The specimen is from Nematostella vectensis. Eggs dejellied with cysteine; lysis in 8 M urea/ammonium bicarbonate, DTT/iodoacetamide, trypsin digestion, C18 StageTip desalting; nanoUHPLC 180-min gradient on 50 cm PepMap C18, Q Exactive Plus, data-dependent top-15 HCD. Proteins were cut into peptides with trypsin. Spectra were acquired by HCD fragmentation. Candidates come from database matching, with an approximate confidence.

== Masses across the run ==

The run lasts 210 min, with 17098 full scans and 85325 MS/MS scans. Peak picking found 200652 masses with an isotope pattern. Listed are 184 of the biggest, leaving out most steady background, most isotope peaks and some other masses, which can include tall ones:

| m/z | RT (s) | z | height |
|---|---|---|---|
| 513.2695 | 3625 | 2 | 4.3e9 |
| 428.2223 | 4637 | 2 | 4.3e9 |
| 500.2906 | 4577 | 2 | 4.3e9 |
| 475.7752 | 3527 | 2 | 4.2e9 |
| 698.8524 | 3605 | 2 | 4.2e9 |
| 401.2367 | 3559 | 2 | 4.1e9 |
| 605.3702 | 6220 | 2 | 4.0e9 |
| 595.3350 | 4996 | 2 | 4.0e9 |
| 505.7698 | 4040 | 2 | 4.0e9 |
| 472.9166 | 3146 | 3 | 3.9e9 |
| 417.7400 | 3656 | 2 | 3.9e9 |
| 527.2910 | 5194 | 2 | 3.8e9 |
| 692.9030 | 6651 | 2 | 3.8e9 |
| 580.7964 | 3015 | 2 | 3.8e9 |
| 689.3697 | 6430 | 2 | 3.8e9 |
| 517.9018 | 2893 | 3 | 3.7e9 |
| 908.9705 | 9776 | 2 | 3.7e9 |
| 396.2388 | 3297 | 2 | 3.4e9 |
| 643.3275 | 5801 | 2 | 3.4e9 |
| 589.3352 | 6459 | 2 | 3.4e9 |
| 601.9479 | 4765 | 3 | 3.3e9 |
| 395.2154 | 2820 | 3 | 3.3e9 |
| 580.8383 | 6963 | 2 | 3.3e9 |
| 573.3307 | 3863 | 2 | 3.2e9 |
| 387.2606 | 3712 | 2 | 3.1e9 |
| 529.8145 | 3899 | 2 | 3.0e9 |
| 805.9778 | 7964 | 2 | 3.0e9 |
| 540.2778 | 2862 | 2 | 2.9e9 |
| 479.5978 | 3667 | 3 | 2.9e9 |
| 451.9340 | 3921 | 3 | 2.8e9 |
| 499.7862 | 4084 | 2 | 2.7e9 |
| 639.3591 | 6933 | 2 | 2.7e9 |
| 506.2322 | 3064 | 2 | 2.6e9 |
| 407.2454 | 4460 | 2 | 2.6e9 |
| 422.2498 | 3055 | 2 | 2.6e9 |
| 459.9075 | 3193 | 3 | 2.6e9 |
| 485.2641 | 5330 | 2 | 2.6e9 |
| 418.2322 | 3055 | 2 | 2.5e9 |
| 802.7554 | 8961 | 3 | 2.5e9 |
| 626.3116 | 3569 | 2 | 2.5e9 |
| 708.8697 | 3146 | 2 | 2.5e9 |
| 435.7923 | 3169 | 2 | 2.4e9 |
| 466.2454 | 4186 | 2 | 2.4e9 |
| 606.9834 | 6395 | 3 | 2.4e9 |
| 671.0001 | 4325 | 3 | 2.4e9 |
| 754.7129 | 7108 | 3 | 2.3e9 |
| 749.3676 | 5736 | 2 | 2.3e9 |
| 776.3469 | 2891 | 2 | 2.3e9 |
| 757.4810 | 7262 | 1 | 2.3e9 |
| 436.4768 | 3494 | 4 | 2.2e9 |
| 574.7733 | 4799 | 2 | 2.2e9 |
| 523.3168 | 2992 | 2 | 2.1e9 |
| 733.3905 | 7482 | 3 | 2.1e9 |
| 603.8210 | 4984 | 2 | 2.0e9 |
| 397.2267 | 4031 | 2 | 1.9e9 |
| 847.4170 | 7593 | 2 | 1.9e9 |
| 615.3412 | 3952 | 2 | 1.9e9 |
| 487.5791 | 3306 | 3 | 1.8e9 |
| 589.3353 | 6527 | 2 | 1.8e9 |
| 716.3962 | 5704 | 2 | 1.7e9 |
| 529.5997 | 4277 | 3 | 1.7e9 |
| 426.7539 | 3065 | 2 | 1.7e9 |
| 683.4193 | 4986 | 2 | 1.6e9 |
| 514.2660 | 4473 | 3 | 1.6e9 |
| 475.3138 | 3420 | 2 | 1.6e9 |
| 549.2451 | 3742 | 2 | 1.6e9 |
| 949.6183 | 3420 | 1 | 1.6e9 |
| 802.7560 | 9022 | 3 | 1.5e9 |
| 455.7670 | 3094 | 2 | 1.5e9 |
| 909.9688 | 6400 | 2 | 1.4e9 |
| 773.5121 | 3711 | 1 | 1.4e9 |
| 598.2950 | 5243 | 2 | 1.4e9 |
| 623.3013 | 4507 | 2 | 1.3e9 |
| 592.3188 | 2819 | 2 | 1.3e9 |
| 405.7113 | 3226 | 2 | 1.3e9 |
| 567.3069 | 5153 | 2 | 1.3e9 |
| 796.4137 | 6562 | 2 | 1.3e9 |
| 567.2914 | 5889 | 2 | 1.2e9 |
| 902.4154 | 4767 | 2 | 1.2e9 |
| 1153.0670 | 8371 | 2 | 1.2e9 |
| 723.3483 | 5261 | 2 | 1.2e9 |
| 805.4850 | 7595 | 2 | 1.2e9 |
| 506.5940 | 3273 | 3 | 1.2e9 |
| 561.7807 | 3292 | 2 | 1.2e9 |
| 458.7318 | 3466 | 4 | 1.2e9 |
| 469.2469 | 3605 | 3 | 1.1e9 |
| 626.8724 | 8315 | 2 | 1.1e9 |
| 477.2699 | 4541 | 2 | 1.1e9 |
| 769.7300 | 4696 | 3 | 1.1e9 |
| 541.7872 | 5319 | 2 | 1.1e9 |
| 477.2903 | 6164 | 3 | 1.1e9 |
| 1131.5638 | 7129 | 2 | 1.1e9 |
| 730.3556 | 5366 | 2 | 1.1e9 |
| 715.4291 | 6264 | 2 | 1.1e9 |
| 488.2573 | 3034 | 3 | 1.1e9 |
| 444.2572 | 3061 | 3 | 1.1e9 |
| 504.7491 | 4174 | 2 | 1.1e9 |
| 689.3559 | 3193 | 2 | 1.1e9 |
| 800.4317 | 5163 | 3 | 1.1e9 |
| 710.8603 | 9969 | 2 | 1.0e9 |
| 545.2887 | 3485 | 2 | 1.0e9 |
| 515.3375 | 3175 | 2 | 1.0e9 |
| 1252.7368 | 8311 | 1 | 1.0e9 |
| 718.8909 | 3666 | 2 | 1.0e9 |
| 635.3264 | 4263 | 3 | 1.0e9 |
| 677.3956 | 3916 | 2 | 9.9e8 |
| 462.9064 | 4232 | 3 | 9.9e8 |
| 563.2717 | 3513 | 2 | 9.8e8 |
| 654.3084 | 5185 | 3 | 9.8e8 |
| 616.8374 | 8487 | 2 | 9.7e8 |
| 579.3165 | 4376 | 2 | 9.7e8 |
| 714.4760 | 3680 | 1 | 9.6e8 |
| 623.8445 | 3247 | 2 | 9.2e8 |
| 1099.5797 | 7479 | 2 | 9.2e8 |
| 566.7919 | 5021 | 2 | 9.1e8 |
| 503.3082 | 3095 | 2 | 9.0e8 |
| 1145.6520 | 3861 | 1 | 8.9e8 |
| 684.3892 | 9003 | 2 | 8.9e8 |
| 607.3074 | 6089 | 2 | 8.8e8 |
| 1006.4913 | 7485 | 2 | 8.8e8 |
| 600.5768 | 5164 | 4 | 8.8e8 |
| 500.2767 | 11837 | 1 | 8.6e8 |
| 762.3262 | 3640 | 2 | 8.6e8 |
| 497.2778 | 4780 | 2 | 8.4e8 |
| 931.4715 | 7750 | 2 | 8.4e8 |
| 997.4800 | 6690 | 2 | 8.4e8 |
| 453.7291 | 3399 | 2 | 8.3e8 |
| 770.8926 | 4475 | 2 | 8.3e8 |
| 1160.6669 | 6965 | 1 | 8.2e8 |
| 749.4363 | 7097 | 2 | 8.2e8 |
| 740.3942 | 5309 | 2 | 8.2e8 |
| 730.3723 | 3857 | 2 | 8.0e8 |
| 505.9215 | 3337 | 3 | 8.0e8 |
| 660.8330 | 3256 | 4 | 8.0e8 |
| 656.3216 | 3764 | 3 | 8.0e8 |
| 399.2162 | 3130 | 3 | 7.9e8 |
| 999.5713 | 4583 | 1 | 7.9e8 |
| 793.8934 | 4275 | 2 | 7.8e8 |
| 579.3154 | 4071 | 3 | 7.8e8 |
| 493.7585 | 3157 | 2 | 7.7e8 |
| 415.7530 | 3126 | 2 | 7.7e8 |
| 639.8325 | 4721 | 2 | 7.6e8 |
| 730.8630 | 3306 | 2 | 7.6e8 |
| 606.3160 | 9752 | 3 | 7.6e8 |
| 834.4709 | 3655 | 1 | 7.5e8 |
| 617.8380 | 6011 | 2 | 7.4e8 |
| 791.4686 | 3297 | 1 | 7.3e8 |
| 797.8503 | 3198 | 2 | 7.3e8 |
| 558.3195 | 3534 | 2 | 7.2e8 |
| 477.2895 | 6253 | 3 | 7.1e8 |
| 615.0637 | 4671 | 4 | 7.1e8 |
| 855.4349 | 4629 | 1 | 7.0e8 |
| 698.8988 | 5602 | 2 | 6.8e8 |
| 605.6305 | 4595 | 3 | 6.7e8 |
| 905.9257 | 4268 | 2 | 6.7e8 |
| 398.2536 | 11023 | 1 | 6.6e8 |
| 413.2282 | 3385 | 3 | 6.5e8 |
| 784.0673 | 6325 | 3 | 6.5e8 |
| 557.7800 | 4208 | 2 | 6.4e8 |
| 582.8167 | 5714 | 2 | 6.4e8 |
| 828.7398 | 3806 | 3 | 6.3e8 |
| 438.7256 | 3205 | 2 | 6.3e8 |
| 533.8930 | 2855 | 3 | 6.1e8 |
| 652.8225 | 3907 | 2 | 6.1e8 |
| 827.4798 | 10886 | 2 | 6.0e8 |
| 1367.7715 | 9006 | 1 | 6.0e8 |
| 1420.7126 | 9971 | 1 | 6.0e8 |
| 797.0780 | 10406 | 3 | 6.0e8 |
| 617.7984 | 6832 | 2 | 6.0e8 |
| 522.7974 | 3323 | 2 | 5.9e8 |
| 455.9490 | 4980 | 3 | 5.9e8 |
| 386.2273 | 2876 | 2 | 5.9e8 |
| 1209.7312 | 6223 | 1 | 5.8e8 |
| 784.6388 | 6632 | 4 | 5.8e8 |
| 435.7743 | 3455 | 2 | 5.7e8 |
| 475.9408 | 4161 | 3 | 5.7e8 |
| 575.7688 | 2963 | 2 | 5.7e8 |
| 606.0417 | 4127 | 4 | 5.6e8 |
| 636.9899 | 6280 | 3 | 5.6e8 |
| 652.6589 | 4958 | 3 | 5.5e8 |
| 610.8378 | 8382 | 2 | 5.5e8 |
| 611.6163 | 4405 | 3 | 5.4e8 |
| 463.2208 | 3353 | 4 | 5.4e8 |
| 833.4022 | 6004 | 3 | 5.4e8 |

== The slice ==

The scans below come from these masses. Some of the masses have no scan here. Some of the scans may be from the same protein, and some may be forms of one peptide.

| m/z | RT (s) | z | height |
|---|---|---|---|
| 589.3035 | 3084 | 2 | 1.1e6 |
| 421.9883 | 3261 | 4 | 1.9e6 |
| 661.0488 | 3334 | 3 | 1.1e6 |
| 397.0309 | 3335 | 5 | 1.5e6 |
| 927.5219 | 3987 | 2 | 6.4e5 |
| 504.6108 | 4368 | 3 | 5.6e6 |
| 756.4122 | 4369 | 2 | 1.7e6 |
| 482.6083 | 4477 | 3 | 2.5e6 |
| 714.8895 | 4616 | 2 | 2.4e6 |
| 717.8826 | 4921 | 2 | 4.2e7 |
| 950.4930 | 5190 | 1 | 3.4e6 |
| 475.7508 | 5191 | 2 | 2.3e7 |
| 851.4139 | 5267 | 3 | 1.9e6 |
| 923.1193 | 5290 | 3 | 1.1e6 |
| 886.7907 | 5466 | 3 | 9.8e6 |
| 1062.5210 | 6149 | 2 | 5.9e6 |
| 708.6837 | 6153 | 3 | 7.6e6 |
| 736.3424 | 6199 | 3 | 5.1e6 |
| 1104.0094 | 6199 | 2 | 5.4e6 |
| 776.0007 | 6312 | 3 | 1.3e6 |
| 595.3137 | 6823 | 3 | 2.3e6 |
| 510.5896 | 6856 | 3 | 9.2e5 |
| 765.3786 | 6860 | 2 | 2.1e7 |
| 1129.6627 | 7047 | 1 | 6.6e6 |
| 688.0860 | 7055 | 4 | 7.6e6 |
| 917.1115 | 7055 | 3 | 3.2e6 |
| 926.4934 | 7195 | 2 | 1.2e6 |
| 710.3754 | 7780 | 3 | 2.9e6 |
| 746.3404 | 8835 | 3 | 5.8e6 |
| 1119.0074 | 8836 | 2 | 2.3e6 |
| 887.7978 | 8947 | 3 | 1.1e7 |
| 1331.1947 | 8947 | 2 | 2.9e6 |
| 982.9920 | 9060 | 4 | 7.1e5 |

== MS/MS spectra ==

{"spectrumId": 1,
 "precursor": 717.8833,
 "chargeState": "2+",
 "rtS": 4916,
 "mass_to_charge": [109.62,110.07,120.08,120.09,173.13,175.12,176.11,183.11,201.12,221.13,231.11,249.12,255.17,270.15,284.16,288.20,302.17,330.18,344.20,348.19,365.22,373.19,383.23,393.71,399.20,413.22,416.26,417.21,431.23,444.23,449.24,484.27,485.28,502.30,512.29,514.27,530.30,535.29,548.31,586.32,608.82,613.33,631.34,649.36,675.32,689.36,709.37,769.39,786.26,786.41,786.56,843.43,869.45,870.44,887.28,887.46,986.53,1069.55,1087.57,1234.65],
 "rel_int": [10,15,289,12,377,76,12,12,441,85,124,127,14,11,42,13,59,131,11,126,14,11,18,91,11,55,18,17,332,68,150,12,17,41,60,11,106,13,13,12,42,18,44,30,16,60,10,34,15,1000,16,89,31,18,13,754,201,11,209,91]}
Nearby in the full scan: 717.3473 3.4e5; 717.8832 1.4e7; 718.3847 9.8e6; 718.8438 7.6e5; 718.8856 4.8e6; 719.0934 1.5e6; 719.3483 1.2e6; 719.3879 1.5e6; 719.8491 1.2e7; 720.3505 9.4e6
Peptide: SIFTVTPGSEQIR
Conf.: very strong, 99%
Annotated peaks:
786.41,y7
887.46,y8
201.12,b2
173.13,a2
431.23,b4-H2O
120.08,imm F
1087.57,y10
986.53,y9
449.24,b4
330.18,b3-H2O
249.12,int(FT)
348.19,b3
231.11,int(FT-H2O)
530.30,b5-H2O
393.71,y7^2
1234.65,y11
221.13,int(FT-CO)
175.12,y1
444.23,y8^2
689.36,y6
302.17,int(TVT)
631.34,b6-H2O
284.16,int(TVT-H2O)
608.82,y11-H2O^2
769.39,y7-NH3
869.45,y8-H2O
649.36,b6
870.44,y8-NH3
416.26,y3
535.29,y10-H2O^2
548.31,b5
288.20,y2
183.11,b2-H2O
709.37,prec-NH3^2

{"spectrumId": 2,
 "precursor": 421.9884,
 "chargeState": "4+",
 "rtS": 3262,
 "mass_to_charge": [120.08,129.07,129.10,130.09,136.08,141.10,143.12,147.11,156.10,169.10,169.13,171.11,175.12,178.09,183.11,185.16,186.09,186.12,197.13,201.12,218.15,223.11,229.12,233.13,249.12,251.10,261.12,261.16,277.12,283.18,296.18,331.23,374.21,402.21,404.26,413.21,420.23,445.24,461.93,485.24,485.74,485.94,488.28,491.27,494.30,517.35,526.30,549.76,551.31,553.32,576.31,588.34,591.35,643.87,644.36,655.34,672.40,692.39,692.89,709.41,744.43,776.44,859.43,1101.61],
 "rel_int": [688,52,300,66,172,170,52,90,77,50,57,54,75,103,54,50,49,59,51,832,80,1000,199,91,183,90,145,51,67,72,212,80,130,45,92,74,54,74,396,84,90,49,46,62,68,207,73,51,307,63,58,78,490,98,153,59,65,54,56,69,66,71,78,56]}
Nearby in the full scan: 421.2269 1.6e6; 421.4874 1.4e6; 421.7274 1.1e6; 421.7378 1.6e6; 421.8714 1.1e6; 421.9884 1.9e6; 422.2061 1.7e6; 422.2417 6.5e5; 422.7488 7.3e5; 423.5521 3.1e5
Peptide: DIAPGKPVEC[Carbamidomethyl]VITRK at M+2
Conf.: very strong, 99%
Annotated peaks:
201.12,a2
461.93,y12^3
551.31,y9^2
129.10,y1-H2O
517.35,y4
229.12,b2
644.36,y11^2 13C
643.87,y11^2
404.26,y3
147.11,y1
445.24,b9-H2O^2
283.18,int(PGK)
776.44,y6
130.09,y1-NH3
692.89,y12^2 13C
1101.61,y9
692.39,y12^2

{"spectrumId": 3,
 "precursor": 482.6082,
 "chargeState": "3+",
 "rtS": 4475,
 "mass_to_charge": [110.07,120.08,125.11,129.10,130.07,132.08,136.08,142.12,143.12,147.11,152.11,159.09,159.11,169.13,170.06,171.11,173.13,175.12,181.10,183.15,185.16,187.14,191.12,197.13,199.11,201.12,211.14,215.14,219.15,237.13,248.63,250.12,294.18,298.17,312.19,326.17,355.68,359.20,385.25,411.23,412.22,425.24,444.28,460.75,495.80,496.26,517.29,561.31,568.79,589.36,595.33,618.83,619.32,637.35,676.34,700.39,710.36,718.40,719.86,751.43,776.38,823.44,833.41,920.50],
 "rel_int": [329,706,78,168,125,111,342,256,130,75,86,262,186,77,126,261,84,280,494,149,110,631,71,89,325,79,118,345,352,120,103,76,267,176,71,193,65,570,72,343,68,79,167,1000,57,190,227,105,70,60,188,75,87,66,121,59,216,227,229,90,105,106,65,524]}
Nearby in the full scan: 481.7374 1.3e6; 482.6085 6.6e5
Peptide: LTPTLPLDVHPSR
Conf.: very strong, 99%
Annotated peaks:
460.75,y8^2
187.14,a2
359.20,y3
920.50,y8
181.10,int(TP-H2O)
215.14,b2
411.23,y11^3
110.07,imm H
199.11,int(TP)
175.12,y1
294.18,b3-H2O
171.11,int(TP-CO)
517.29,y9^2
710.36,y6
326.17,int(PLD)
496.26,y4
595.33,y5
298.17,y5^2
183.15,int(LP-CO)
237.13,int(VH)
211.14,int(LP)
823.44,y7
248.63,y4^2
197.13,b2-H2O
425.24,int(PLDV)
312.19,b3
412.22,y7^2
355.68,y6^2

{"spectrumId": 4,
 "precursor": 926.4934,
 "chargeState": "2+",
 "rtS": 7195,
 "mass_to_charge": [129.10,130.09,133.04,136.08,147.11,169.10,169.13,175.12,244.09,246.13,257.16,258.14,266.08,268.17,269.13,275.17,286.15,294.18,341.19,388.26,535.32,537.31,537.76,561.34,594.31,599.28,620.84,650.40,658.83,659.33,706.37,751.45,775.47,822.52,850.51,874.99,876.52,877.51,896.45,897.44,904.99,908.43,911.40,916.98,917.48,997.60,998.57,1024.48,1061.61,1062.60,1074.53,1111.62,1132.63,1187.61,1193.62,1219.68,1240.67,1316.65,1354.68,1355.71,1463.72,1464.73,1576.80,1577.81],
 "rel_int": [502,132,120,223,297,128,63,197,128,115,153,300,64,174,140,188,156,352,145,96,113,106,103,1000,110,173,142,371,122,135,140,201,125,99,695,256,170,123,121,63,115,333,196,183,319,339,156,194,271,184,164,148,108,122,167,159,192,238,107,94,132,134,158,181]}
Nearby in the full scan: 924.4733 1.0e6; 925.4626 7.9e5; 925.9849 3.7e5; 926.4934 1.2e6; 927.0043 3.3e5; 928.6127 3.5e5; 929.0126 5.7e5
Peptide: ERPTDFNTLLEFIQK at M+1
Conf.: strong, 90%
Annotated peaks:
129.10,y1-H2O
917.48,prec-NH3^2
258.14,y2-NH3
147.11,y1
1316.65,b11
275.17,y2
916.98,prec-H2O^2
1577.81,b13 13C
599.28,b5
1074.53,b9
1576.80,b13
286.15,b2
257.16,y2-H2O
269.13,b2-NH3
659.33,b11^2 13C
1464.73,b12 13C
1463.72,b12
130.09,y1-NH3
658.83,b11^2
1187.61,b10
535.32,y4
594.31,b10^2
537.76,b9^2
388.26,y3

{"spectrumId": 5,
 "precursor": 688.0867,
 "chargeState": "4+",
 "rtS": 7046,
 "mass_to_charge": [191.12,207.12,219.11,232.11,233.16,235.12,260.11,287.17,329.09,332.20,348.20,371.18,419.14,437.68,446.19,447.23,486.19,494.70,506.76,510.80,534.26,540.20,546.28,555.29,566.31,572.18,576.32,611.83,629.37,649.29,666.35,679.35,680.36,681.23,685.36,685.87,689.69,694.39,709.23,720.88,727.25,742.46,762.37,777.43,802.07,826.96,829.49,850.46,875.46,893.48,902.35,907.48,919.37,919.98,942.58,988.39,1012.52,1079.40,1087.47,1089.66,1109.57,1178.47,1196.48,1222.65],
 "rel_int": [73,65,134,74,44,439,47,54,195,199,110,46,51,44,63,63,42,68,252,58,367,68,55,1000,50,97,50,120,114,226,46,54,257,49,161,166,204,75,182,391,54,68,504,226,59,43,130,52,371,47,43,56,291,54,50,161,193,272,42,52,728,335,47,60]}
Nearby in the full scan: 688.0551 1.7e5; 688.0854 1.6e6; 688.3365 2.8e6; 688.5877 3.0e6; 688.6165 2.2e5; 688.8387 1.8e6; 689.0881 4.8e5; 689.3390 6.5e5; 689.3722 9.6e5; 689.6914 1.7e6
Peptide: EGC[Carbamidomethyl]NEHPIC[Carbamidomethyl]VIAFLPHILDSGASGR
Conf.: very strong, 99%
Annotated peaks:
555.29,y11^2
1109.57,y11
762.37,y8
235.12,int(HP)
720.88,y14^2
875.46,y9
534.26,y6
1178.47,b10-H2O
919.37,b8-H2O
1079.40,b9-H2O
506.76,y10^2
777.43,y15^2
649.29,y7
332.20,int(IAF)
329.09,b3-H2O
1012.52,y10
709.23,b6-H2O
685.87,y13^2 13C
685.36,y13^2
219.11,int(AF)
611.83,y12^2
348.20,int(HPI)
572.18,b5-H2O
232.11,int(C[Carbamidomethyl]V-CO)
191.12,int(AF-CO)
540.20,b9-H2O^2
207.12,int(HP-CO)
447.23,y5
1222.65,y12
727.25,b6
576.32,int(PHILD)
1196.48,b10
260.11,int(C[Carbamidomethyl]V)
371.18,int(PIC[Carbamidomethyl])
826.96,y16^2

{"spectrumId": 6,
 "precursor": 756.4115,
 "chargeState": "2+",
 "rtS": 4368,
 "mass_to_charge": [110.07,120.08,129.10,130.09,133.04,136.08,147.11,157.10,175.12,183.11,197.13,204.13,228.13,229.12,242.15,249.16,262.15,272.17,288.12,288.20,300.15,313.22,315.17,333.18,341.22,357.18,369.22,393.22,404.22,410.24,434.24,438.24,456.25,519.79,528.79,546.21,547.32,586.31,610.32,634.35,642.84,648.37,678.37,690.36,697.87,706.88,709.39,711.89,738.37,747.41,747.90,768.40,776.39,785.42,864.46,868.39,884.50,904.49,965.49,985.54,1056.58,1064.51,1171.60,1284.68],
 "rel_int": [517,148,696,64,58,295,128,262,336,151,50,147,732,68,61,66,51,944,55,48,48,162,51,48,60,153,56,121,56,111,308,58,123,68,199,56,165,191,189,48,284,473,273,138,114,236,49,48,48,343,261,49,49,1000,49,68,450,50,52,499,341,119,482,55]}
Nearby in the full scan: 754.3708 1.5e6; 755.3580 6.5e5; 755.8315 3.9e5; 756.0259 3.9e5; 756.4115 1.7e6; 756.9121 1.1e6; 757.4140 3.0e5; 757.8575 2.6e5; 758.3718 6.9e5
Peptide: unidentified

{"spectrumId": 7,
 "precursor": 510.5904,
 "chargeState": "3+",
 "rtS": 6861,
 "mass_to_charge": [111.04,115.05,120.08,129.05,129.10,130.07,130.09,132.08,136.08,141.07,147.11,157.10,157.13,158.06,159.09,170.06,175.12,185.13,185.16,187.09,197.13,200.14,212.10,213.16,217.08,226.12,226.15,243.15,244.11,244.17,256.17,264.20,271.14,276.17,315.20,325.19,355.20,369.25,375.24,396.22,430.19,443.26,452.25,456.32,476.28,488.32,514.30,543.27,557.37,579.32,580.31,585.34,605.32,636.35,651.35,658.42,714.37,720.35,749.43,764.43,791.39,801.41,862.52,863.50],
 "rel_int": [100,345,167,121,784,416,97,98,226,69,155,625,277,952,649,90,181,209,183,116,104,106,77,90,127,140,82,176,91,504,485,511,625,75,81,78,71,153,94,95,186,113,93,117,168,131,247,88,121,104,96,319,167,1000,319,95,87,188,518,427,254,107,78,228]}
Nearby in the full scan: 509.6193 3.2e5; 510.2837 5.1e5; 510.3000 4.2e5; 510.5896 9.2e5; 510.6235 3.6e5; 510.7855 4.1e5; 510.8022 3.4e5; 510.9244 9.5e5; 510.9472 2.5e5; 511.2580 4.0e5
Peptide: WGWLWSEAAAQPK
Conf.: very strong, 99%
Annotated peaks:
129.10,y1-H2O
159.09,imm W
244.17,y2
585.34,y6
514.30,y5
430.19,b3
147.11,y1
443.26,y4
801.41,y8
130.09,y1-NH3
244.11,b2
543.27,b4
714.37,y7
226.15,y2-H2O
355.20,y3-NH3

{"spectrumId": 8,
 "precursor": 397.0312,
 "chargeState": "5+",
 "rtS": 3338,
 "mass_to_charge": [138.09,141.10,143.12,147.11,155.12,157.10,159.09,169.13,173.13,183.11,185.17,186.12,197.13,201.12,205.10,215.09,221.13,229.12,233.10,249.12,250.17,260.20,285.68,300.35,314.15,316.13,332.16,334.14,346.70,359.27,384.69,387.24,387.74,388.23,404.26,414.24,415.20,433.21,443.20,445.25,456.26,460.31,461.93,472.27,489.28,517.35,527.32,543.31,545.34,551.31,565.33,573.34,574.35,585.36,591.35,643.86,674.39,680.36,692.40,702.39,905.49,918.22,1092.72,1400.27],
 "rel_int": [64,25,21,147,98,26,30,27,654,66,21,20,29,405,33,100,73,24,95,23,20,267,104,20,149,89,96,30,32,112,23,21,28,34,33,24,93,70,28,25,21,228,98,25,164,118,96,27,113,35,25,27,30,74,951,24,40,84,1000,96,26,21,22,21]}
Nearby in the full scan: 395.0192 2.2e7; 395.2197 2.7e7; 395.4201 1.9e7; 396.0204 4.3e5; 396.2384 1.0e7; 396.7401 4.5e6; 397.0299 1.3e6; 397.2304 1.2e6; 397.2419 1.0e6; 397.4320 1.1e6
Peptide: GLKDIAPGKPVEC[Carbamidomethyl]VITRK
Conf.: very strong, 99%
Annotated peaks:
692.40,y12^2
147.11,y1
517.35,y4
461.93,y12^3
527.32,b5
551.31,y9^2
404.26,y3
905.49,y7
141.10,b3-H2O^2
414.24,b4
643.86,y11^2
143.12,a2
387.24,y3-NH3

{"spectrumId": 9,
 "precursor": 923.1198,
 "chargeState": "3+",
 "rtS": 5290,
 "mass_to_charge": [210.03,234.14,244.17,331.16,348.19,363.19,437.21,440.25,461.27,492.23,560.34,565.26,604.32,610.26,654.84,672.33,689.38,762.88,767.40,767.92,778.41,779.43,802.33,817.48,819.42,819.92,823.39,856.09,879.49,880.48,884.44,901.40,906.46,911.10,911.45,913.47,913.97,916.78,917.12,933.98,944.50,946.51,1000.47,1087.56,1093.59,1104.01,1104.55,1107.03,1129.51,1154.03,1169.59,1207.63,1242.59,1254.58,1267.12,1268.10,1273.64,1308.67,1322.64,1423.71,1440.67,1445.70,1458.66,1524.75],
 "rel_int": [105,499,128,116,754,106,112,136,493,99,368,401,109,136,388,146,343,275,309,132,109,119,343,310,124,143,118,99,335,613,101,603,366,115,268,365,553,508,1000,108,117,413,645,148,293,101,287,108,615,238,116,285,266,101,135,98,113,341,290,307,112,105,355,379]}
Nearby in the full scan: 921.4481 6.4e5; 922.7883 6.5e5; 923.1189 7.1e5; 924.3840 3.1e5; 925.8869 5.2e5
Peptide: GGSGGNKEDVVELTDTNFEKEVLNSK at M+1
Conf.: very strong, 99%
Annotated peaks:
917.12,prec-NH3^3
348.19,y3
1000.47,b11
1129.51,b12
901.40,b10
916.78,prec-H2O^3
234.14,y2
461.27,y4
946.51,y8
565.26,b12^2
654.84,y11^2
1524.75,y13
560.34,y5
1458.66,b15
802.33,b9
689.38,y6
1308.67,y11
817.48,y7
1423.71,y12
1093.59,y9
1207.63,y10
762.88,y13^2
1242.59,b13
672.33,b14^2
819.92,y14^2 13C
1267.12,b24^2
819.42,y14^2
331.16,y3-NH3
1440.67,b15-H2O
604.32,y10^2
1104.01,b21^2
492.23,b11-NH3^2

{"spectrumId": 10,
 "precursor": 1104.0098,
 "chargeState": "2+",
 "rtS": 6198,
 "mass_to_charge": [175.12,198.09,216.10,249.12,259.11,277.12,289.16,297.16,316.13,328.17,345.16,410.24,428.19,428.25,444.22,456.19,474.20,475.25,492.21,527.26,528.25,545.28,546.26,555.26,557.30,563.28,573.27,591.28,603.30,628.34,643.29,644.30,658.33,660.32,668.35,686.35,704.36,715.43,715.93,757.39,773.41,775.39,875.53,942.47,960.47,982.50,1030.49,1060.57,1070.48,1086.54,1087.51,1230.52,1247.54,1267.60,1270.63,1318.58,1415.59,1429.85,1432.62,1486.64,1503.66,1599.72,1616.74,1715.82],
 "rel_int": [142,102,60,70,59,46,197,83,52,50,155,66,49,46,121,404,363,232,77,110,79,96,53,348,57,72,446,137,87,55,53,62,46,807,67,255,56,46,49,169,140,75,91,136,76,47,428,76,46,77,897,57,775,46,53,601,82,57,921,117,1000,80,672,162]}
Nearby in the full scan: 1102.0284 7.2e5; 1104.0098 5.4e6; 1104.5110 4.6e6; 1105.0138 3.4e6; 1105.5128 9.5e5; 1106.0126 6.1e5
Peptide: EFGGTVLANAC[Carbamidomethyl]GPC[Carbamidomethyl]IGQWNR
Conf.: very strong, 99%
Annotated peaks:
1503.66,y13
1432.62,y12
1087.51,y9
660.32,y5
1247.54,y10
1616.74,y14
1318.58,y11
573.27,b6-H2O
1030.49,y8
474.20,b5-H2O
686.35,b7-H2O
475.25,y3
289.16,y2
757.39,b8-H2O
1715.82,y15
175.12,y1
773.41,y6
591.28,b6
942.47,b10-H2O
1486.64,y13-NH3
198.09,int(GGT-H2O)
603.30,y4
1415.59,y12-NH3
1599.72,y14-NH3
492.21,b5
960.47,b10
563.28,a6
249.12,a2
216.10,int(GGT)
259.11,b2-H2O
1230.52,y10-NH3
704.36,b7
643.29,y5-NH3
316.13,b3-H2O
428.19,int(GPC[Carbamidomethyl]I)
1070.48,y9-NH3
277.12,b2

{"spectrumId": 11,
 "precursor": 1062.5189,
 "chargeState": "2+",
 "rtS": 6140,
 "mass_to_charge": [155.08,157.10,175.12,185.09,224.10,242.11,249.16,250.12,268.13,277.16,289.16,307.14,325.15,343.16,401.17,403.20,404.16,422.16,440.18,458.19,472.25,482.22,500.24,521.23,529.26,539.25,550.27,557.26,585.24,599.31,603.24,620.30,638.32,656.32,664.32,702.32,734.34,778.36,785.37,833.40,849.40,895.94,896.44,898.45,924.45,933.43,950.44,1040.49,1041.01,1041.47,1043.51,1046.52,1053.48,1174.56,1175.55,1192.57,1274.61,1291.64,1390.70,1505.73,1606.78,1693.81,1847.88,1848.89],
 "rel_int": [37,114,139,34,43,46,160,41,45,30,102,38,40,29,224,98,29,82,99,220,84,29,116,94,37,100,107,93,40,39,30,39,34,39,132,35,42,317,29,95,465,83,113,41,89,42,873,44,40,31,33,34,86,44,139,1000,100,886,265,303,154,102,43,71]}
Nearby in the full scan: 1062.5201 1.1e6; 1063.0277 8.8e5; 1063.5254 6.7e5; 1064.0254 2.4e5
Peptide: LYGPSTDVVELTANNFNNR
Conf.: very strong, 99%
Annotated peaks:
1192.57,y10
1291.64,y11
950.44,y8
849.40,y7
778.36,y6
1505.73,y13
1390.70,y12
401.17,int(PSTD)
249.16,a2
1606.78,y14
175.12,y1
1175.55,y10-NH3
664.32,y5
500.24,int(PSTDV)
157.10,int(PS-CO)
896.44,y16^2 13C
550.27,y4
289.16,y2
1693.81,y15
1274.61,y11-NH3
403.20,y3
833.40,b8
924.45,y17^2
895.94,y16^2
1848.89,y17 13C
242.11,int(GPS)
1174.56,y10-H2O
224.10,int(GPS-H2O)
1847.88,y17
734.34,b7
599.31,int(PSTDVV)
155.08,int(GP)
185.09,int(PS)
1043.51,b10-H2O
277.16,b2
343.16,int(GPST)

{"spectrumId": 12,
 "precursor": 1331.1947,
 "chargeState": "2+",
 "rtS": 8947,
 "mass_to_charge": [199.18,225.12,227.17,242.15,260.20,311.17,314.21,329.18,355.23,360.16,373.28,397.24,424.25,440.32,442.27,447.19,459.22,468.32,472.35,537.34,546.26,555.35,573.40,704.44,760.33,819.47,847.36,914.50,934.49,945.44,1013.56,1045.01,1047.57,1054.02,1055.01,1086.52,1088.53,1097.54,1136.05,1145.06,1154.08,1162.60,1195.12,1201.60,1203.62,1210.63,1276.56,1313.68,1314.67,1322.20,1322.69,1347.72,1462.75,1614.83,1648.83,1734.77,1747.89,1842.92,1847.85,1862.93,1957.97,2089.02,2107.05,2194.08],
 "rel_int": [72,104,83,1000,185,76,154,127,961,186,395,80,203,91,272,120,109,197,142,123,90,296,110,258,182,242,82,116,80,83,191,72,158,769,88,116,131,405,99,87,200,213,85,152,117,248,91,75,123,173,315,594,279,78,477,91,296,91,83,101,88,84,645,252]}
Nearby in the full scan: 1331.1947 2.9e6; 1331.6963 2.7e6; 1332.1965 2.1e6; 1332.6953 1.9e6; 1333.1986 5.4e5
Peptide: LQLLSPFDVWDGKDLDDMTVLIK
Conf.: very strong, 99%
Annotated peaks:
242.15,b2
355.23,b3
1054.02,y18^2
2107.05,y18
1347.72,y12
1648.83,y14
1097.54,y19^2
373.28,y3
1322.69,prec-NH3^2
555.35,b5
1747.89,y15
1462.75,y13
442.27,int(QLLS)
704.44,y6
2194.08,y19
1210.63,y21^2
819.47,y7
1162.60,y10
1154.08,y20^2
468.32,b4
1013.56,b9
360.16,int(PFD)
260.20,y2
760.33,int(PFDVWD)
1322.20,prec-H2O^2
1047.57,y9
314.21,int(LLS)
1201.60,b21^2
472.35,y4
1088.53,y19-H2O^2
1314.67,b11
537.34,b5-H2O
447.19,int(SPFD)
1086.52,b19-H2O^2
914.50,b8
573.40,y5
459.22,int(PFDV)
225.12,b2-NH3
1862.93,y16
1136.05,b20-H2O^2
1842.92,b16
440.32,a4
1957.97,b17
1145.06,b20^2
227.17,int(LL)
934.49,y8
1614.83,b14
1045.01,b18^2
199.18,int(LL-CO)

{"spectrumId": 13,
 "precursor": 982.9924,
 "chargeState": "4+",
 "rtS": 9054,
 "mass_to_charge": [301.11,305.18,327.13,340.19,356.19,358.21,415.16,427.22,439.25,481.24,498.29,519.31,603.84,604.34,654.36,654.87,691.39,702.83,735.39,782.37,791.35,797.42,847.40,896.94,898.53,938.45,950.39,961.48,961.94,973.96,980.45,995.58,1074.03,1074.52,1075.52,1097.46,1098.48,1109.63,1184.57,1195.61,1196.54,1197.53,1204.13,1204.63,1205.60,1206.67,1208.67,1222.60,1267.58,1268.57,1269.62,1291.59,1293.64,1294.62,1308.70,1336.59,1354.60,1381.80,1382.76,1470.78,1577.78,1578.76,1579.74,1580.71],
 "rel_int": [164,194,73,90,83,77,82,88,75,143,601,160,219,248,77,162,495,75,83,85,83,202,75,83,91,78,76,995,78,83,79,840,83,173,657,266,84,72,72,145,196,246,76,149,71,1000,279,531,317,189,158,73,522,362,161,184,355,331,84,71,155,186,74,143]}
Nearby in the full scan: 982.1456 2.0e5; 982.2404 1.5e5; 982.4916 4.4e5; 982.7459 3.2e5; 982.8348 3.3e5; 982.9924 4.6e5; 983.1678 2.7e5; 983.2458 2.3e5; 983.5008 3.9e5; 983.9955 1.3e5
Peptide: NDANPETHAFVASPEIVTALSIAGNLAFNPETDTLTGK at M+3
Conf.: moderate, 75%
Other contenders: NDANPETHAFVASPEIVTALSIAGN[Deamidated]LAFNPETDTLTGK at M+2 (very weak, 15%)
A deamidated peptide is hard to tell from a heavier isotope of the unmodified one.
Annotated peaks for the first candidate:
961.48,y9
1075.52,y10
1222.60,y11
1293.64,y12
1354.60,b13
1267.58,b12
1097.46,b10
1197.53,b11 13C
1196.54,b11
305.18,y3
1336.59,b13-H2O
1074.52,b21-NH3^2
301.11,b3
519.31,y5
1577.78,y15
481.24,y9^2
1580.71,b15
340.19,int(PEI)
427.22,int(SPEI)
356.19,int(IAGN)
896.94,b17^2
973.96,b19-H2O^2
1074.03,b21-H2O^2
735.39,y7
415.16,b4
938.45,b18-H2O^2
950.39,b9
439.25,int(PEIV)
847.40,b16^2

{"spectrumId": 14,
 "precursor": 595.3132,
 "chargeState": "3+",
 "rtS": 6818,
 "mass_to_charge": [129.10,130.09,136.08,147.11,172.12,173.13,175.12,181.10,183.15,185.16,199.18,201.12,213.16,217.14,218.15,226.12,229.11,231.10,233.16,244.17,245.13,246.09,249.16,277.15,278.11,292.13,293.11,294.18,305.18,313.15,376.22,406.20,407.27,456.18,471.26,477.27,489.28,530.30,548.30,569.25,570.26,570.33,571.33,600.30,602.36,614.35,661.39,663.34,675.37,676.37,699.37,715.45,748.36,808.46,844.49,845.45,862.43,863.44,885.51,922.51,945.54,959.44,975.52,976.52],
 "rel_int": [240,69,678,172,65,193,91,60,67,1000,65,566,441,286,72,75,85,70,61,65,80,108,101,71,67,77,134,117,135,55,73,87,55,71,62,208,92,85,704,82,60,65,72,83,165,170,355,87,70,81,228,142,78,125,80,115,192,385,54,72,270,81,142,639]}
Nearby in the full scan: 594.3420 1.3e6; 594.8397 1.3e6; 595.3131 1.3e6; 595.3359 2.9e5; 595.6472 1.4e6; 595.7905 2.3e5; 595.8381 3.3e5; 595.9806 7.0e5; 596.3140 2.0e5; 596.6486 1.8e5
Peptide: DINKEVYNFLATASAK
Conf.: very strong, 99%
Annotated peaks:
548.30,y6
136.08,imm Y
201.12,a2
661.39,y7
129.10,y1-H2O
699.37,b6
477.27,y5
862.43,b7
147.11,y1
305.18,y3
808.46,y8
530.30,y6-H2O
229.11,b2
600.30,b5
959.44,b8-NH3
376.22,y4
218.15,y2
130.09,y1-NH3
471.26,b4

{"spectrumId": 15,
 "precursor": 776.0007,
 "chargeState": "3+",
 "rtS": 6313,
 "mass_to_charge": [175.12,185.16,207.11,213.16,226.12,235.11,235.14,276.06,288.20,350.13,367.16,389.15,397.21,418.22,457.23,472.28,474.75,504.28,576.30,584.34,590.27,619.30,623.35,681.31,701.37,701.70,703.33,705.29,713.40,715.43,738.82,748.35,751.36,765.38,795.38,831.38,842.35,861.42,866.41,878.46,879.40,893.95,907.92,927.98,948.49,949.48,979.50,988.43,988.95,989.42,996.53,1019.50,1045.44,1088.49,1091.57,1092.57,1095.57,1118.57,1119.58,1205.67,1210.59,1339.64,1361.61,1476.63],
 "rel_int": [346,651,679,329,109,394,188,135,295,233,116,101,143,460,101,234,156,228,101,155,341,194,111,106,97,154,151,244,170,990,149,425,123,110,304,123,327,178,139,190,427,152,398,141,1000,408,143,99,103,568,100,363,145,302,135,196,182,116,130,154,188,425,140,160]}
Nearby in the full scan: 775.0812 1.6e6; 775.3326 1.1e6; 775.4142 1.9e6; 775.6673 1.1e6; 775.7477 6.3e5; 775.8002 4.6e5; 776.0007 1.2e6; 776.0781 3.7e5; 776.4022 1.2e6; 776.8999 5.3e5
Peptide: YADC[Carbamidomethyl]GPALDC[Carbamidomethyl]IVFHDGDGWR at M+2
Conf.: very strong, 99%
Annotated peaks:
207.11,a2
989.42,y8
418.22,y3
879.40,y15^2
907.92,y16^2
235.11,b2
175.12,y1
590.27,y5
842.35,y7
1088.49,y9
705.29,y6
350.13,b3
1476.63,y12
738.82,y12^2
1045.44,y18^2
397.21,int(PALD)
1361.61,y11
226.12,int(GPA)
681.31,y11^2
389.15,int(LDC[Carbamidomethyl])

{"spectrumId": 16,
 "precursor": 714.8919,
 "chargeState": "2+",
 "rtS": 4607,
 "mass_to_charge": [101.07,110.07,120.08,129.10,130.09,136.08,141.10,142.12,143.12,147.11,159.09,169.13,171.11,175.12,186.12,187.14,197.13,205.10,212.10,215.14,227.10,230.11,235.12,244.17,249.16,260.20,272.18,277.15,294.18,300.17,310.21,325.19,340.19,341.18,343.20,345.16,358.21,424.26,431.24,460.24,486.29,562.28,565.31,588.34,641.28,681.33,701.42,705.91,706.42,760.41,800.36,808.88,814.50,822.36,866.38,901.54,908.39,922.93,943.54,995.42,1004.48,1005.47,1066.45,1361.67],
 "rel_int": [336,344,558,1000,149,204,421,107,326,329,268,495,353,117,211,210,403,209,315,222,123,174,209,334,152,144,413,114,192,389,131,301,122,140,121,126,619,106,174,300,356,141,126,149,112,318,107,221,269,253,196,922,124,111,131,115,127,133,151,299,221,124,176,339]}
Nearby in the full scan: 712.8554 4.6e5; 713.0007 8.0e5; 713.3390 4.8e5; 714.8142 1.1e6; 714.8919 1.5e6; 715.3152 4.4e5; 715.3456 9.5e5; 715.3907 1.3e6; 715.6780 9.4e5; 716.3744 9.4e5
Peptide: AVEWELIKPTDK
Conf.: strong, 90%
Annotated peaks:
129.10,y1-H2O
171.11,b2
147.11,y1
143.12,a2
460.24,y4
159.09,imm W
943.54,y8
130.09,y1-NH3
588.34,y5
565.31,y9^2
814.50,y7
701.42,y6
Probable second peptide in the scan: LTQYIAGKPVLNPVPSNKIEGYDPNK/4 at m/z 714.64, with b2 215.14, b3 343.20, y3 358.21, y7 822.36, y12 1361.67

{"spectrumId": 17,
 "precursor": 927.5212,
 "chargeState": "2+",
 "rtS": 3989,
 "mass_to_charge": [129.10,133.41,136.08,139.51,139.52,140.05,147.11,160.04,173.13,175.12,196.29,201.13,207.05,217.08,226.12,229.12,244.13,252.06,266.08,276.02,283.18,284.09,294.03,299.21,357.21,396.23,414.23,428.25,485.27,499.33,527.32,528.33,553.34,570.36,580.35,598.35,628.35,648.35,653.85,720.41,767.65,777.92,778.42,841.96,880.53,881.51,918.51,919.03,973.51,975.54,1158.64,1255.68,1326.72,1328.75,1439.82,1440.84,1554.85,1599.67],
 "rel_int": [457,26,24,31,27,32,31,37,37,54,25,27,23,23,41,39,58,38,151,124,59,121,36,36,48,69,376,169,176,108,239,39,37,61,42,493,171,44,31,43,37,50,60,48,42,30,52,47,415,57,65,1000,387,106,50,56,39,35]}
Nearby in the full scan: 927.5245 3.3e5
Peptide: GLKDIAPGKPVEC[Carbamidomethyl]VITR at M+1
Conf.: very strong, 99%
Annotated peaks:
1255.68,y11
598.35,b6
973.51,y8
1326.72,y12
414.23,b4
527.32,b5
628.35,y11^2
428.25,int(KDIA)
396.23,b4-H2O
1158.64,y10
570.36,a6
778.42,y14^2 13C
283.18,int(PGK)
244.13,int(KD)
1440.84,y13 13C
175.12,y1
918.51,prec-NH3^2
1439.82,y13
777.92,y14^2
357.21,int(LKD)
841.96,y15^2
648.35,y5
720.41,y13^2
580.35,b6-H2O
880.53,b9
226.12,int(APG)
229.12,int(DI)
1554.85,y14
299.21,b3
201.13,int(DI-CO)

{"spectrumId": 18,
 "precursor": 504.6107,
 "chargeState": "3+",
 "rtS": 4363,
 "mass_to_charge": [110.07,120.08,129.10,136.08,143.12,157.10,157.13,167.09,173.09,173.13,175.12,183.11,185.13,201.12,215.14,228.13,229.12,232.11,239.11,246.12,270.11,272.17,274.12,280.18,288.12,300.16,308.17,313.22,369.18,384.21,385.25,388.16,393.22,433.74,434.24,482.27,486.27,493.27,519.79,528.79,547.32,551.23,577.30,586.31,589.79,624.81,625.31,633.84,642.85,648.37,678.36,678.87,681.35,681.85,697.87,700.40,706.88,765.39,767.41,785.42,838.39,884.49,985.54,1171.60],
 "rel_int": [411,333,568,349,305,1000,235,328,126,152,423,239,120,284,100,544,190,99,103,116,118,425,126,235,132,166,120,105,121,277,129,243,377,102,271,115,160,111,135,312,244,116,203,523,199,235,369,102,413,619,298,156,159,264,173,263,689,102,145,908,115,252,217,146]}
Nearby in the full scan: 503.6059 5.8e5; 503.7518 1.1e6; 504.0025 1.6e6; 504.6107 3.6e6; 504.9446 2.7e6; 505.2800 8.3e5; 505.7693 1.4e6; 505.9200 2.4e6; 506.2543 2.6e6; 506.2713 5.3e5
Peptide: no confident match

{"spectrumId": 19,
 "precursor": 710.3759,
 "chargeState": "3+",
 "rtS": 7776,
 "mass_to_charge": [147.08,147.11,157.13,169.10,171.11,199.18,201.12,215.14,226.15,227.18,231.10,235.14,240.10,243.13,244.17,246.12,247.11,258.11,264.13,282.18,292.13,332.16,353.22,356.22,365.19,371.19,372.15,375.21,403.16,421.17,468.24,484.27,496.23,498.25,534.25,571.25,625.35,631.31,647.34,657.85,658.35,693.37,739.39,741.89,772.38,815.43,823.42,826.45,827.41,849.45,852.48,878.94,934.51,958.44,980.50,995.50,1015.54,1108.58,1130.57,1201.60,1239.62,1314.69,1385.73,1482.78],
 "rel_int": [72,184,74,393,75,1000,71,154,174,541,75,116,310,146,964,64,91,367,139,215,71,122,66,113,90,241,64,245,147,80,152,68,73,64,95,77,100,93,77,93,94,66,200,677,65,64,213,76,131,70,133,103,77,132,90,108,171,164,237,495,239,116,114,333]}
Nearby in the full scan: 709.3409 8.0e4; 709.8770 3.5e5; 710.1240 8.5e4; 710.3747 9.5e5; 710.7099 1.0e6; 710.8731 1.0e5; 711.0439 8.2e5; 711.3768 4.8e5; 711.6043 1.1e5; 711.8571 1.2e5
Peptide: VAYVTLADGTFKFPDLFPK
Conf.: weak, 40%
Annotated peaks:
244.17,y2
741.89,y13^2
1482.78,y13
147.11,y1
226.15,y2-H2O
1015.54,y18^2
421.17,int(DGTF)
171.11,b2
815.43,b8-H2O

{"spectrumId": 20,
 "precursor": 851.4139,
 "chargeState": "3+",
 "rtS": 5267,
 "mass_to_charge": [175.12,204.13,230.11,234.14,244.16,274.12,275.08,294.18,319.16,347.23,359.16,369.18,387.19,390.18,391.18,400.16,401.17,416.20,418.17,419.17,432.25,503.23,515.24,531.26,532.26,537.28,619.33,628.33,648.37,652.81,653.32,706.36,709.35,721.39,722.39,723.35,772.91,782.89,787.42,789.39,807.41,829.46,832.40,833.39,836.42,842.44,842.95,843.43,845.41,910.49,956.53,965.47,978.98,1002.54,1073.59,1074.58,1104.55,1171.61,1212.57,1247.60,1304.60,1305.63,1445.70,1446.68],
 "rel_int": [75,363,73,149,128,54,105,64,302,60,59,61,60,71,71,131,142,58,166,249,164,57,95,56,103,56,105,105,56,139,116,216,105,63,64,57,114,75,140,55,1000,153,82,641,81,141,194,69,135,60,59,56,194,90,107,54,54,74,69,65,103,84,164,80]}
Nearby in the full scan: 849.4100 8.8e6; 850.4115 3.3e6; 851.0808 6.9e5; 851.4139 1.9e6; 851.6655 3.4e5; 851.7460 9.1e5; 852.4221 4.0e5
Peptide: KDGSSSTITLNHTMNDAQIGWFK at M+1
Conf.: weak, 45%
Other contenders: KDGSSSTITLNHTMNDAQ[Deamidated]IGWFK (very weak, 5%)
A deamidated peptide is hard to tell from a heavier isotope of the unmodified one.
Annotated peaks for the first candidate:
845.41,prec-NH3^3
294.18,y2
531.26,y9-NH3^2
537.28,y4
1104.55,b11

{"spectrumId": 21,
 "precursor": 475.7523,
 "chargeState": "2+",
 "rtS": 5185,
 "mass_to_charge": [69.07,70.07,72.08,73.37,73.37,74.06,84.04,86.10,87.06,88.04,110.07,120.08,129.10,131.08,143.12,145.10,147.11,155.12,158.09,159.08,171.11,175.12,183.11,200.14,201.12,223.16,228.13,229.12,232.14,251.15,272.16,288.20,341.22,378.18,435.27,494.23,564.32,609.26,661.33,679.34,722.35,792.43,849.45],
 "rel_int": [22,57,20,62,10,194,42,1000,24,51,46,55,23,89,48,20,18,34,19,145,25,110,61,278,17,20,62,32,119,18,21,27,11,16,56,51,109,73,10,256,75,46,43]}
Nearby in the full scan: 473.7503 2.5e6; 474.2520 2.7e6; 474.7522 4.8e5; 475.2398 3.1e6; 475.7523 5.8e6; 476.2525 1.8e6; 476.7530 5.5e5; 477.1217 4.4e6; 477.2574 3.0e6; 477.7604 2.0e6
Peptide: TGIDEFLR
Conf.: very strong, 99%
Annotated peaks:
86.10,imm L/I
679.34,y5
74.06,a1
159.08,b2
175.12,y1
564.32,y4
131.08,a2
435.27,y3
120.08,imm F
88.04,imm D
143.12,int(GI-CO)
792.43,y6
849.45,y7
84.04,imm E-H2O
229.12,int(ID)
288.20,y2
171.11,int(GI)
272.16,b3
158.09,y1-NH3
201.12,int(ID-CO)
661.33,y5-H2O

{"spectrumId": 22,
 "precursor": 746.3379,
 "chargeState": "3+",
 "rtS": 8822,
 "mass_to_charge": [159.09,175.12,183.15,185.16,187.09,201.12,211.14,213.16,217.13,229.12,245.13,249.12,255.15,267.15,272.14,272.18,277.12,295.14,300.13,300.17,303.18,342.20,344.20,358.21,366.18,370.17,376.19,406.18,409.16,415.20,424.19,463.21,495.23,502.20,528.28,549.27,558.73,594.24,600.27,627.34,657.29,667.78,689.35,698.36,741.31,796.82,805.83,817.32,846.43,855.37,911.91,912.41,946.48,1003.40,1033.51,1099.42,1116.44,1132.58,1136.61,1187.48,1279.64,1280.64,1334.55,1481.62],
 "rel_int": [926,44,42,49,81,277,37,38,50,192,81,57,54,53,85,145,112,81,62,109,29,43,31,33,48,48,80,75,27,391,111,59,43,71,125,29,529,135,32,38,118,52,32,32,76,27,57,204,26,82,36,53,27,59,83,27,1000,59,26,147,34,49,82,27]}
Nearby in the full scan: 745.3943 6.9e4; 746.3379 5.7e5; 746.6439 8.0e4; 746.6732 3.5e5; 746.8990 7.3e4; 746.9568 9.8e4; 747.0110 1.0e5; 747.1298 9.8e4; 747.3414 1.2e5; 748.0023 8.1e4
Peptide: DLWLVEFFAP[Oxidation]WC[Carbamidomethyl]GHC[Carbamidomethyl]QR
Conf.: strong, 90%
Annotated peaks:
1116.44,y8
159.09,imm W
558.73,y8^2
415.20,b3
201.12,a2
817.32,y6
229.12,b2
1187.48,y9
272.18,int(LW-CO)
594.24,y9^2
528.28,b4
657.29,y5
277.12,int(EF)
424.19,int(EFF)
300.17,int(LW)
272.14,int(P[Oxidation]W-CO)
855.37,y13^2
1334.55,y10
295.14,int(FF)
376.19,int(VEF)
741.31,y11^2
406.18,int(EFF-H2O)
502.20,y7^2
300.13,int(P[Oxidation]W)
463.21,y3
1003.40,y7
805.83,y12^2
249.12,int(EF-CO)
267.15,int(FF-CO)
912.41,y14^2 13C
667.78,y10^2
185.16,int(LV-CO)
366.18,int(FFA)
175.12,y1
342.20,int(LVE)
495.23,int(EFFA)
213.16,int(LV)
911.91,y14^2
600.27,y4
303.18,y2
796.82,y12-H2O^2
1099.42,y8-NH3
409.16,y6^2
1481.62,y11

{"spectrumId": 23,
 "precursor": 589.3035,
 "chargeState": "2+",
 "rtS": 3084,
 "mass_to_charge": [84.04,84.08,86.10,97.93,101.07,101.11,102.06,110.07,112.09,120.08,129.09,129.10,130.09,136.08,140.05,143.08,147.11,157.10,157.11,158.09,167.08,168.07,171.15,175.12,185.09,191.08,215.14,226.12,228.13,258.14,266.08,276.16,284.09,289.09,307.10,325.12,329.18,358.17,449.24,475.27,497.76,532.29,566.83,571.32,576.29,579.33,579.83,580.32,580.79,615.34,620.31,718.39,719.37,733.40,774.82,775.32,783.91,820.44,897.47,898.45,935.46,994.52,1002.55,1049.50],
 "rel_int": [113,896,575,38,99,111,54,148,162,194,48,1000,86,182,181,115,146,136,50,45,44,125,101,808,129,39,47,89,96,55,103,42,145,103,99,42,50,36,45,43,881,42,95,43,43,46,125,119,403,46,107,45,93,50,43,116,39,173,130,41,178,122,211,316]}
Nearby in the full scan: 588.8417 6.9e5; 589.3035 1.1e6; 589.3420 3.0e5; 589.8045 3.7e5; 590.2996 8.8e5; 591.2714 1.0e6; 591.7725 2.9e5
Peptide: KNDSLMNSIR
Conf.: very strong, 99%
Annotated peaks:
84.08,imm K-NH3
175.12,y1
86.10,imm L/I
580.79,prec-NH3^2
1049.50,y9
935.46,y8
820.44,y7
112.09,imm R-NH3
101.11,a1
620.31,y5
226.12,b2-NH3
733.40,y6
157.11,y1-H2O
158.09,y1-NH3
358.17,b3

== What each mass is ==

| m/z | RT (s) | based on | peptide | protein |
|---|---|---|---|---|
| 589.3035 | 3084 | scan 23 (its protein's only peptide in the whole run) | KNDSLMNSIR | Uncharacterized protein (A7RKU1) (rests on one peptide) |
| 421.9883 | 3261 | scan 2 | DIAPGKPVEC[Carbamidomethyl]VITRK at M+2 | aconitate hydratase (A7RKR4) |
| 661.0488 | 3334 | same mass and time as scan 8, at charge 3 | GLKDIAPGKPVEC[Carbamidomethyl]VITRK | aconitate hydratase (A7RKR4) |
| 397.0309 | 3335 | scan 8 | GLKDIAPGKPVEC[Carbamidomethyl]VITRK | aconitate hydratase (A7RKR4) |
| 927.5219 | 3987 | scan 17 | GLKDIAPGKPVEC[Carbamidomethyl]VITR at M+1 | aconitate hydratase (A7RKR4) |
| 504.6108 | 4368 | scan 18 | unassigned | - |
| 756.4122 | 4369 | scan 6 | unassigned | - |
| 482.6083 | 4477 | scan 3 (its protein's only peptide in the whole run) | LTPTLPLDVHPSR | Tripeptidyl-peptidase 2 (A7T1C0) (rests on one peptide) |
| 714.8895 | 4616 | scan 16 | AVEWELIKPTDK | Protein unc-45 homolog B (A7T5P6) |
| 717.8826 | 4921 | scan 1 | SIFTVTPGSEQIR | aconitate hydratase (A7RKR4) |
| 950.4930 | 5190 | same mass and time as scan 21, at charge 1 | TGIDEFLR | protein disulfide-isomerase (A7SGL1) |
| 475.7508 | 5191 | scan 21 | TGIDEFLR | protein disulfide-isomerase (A7SGL1) |
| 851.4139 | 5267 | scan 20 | KDGSSSTITLNHTMNDAQIGWFK at M+1 (only a guess) | aconitate hydratase (A7RKR4), if the peptide is right |
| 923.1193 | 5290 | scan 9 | GGSGGNKEDVVELTDTNFEKEVLNSK at M+1 | protein disulfide-isomerase (A7SGL1) |
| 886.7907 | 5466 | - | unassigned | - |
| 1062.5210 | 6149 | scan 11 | LYGPSTDVVELTANNFNNR | protein disulfide-isomerase (A7SGL1) |
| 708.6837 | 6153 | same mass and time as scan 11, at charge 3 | LYGPSTDVVELTANNFNNR | protein disulfide-isomerase (A7SGL1) |
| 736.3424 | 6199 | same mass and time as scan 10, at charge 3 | EFGGTVLANAC[Carbamidomethyl]GPC[Carbamidomethyl]IGQWNR | aconitate hydratase (A7RKR4) |
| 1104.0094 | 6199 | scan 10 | EFGGTVLANAC[Carbamidomethyl]GPC[Carbamidomethyl]IGQWNR | aconitate hydratase (A7RKR4) |
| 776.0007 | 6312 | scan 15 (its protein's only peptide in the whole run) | YADC[Carbamidomethyl]GPALDC[Carbamidomethyl]IVFHDGDGWR at M+2 | Tripeptidyl-peptidase 2 (A7T1C0) (rests on one peptide) |
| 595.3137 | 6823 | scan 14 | DINKEVYNFLATASAK | aconitate hydratase (A7RKR4) |
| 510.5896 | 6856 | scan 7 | WGWLWSEAAAQPK | protein disulfide-isomerase (A7SGL1) |
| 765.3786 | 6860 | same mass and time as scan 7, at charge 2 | WGWLWSEAAAQPK | protein disulfide-isomerase (A7SGL1) |
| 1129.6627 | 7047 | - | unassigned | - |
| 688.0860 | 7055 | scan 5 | EGC[Carbamidomethyl]NEHPIC[Carbamidomethyl]VIAFLPHILDSGASGR | protein disulfide-isomerase (A7SGL1) |
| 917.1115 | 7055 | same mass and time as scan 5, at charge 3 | EGC[Carbamidomethyl]NEHPIC[Carbamidomethyl]VIAFLPHILDSGASGR | protein disulfide-isomerase (A7SGL1) |
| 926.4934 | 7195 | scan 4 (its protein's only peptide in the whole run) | ERPTDFNTLLEFIQK at M+1 | Conserved oligomeric Golgi complex subunit 7 (A7SIE6) (rests on one peptide) |
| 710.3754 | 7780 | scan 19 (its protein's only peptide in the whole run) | VAYVTLADGTFKFPDLFPK (only a guess) | Large ribosomal subunit protein uL23m (A7SX23), if the peptide is right (rests on one peptide) |
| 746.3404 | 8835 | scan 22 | DLWLVEFFAP[Oxidation]WC[Carbamidomethyl]GHC[Carbamidomethyl]QR | protein disulfide-isomerase (A7SGL1) |
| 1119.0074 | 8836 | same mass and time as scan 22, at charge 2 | DLWLVEFFAP[Oxidation]WC[Carbamidomethyl]GHC[Carbamidomethyl]QR | protein disulfide-isomerase (A7SGL1) |
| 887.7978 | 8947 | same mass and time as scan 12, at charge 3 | LQLLSPFDVWDGKDLDDMTVLIK | aconitate hydratase (A7RKR4) |
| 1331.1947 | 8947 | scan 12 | LQLLSPFDVWDGKDLDDMTVLIK | aconitate hydratase (A7RKR4) |
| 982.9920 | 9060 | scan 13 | NDANPETHAFVASPEIVTALSIAGNLAFNPETDTLTGK at M+3 (uncertain) | aconitate hydratase (A7RKR4) |

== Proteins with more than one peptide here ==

- Scans 1, 2, 8, 10, 12, 13, 14 and 17: 8 peptides of aconitate hydratase (NEMVEDRAFT_v1g179073, A7RKR4). These scans cover residues 48-63, 315-327, 341-360, 383-420, 468-490 and 631-648 of its 681 residues. Scan 20 may belong here too.
- Scans 3 and 15: 2 peptides of Tripeptidyl-peptidase 2 (NEMVEDRAFT_v1g176183, A7T1C0). These scans cover residues 187-206 and 919-931 of its 1039 residues.
- Scans 5, 7, 9, 11, 21 and 22: 6 peptides of protein disulfide-isomerase (NEMVEDRAFT_v1g117546, A7SGL1). These scans cover residues 7-25, 141-183, 277-301, 320-332 and 367-374 of its 431 residues.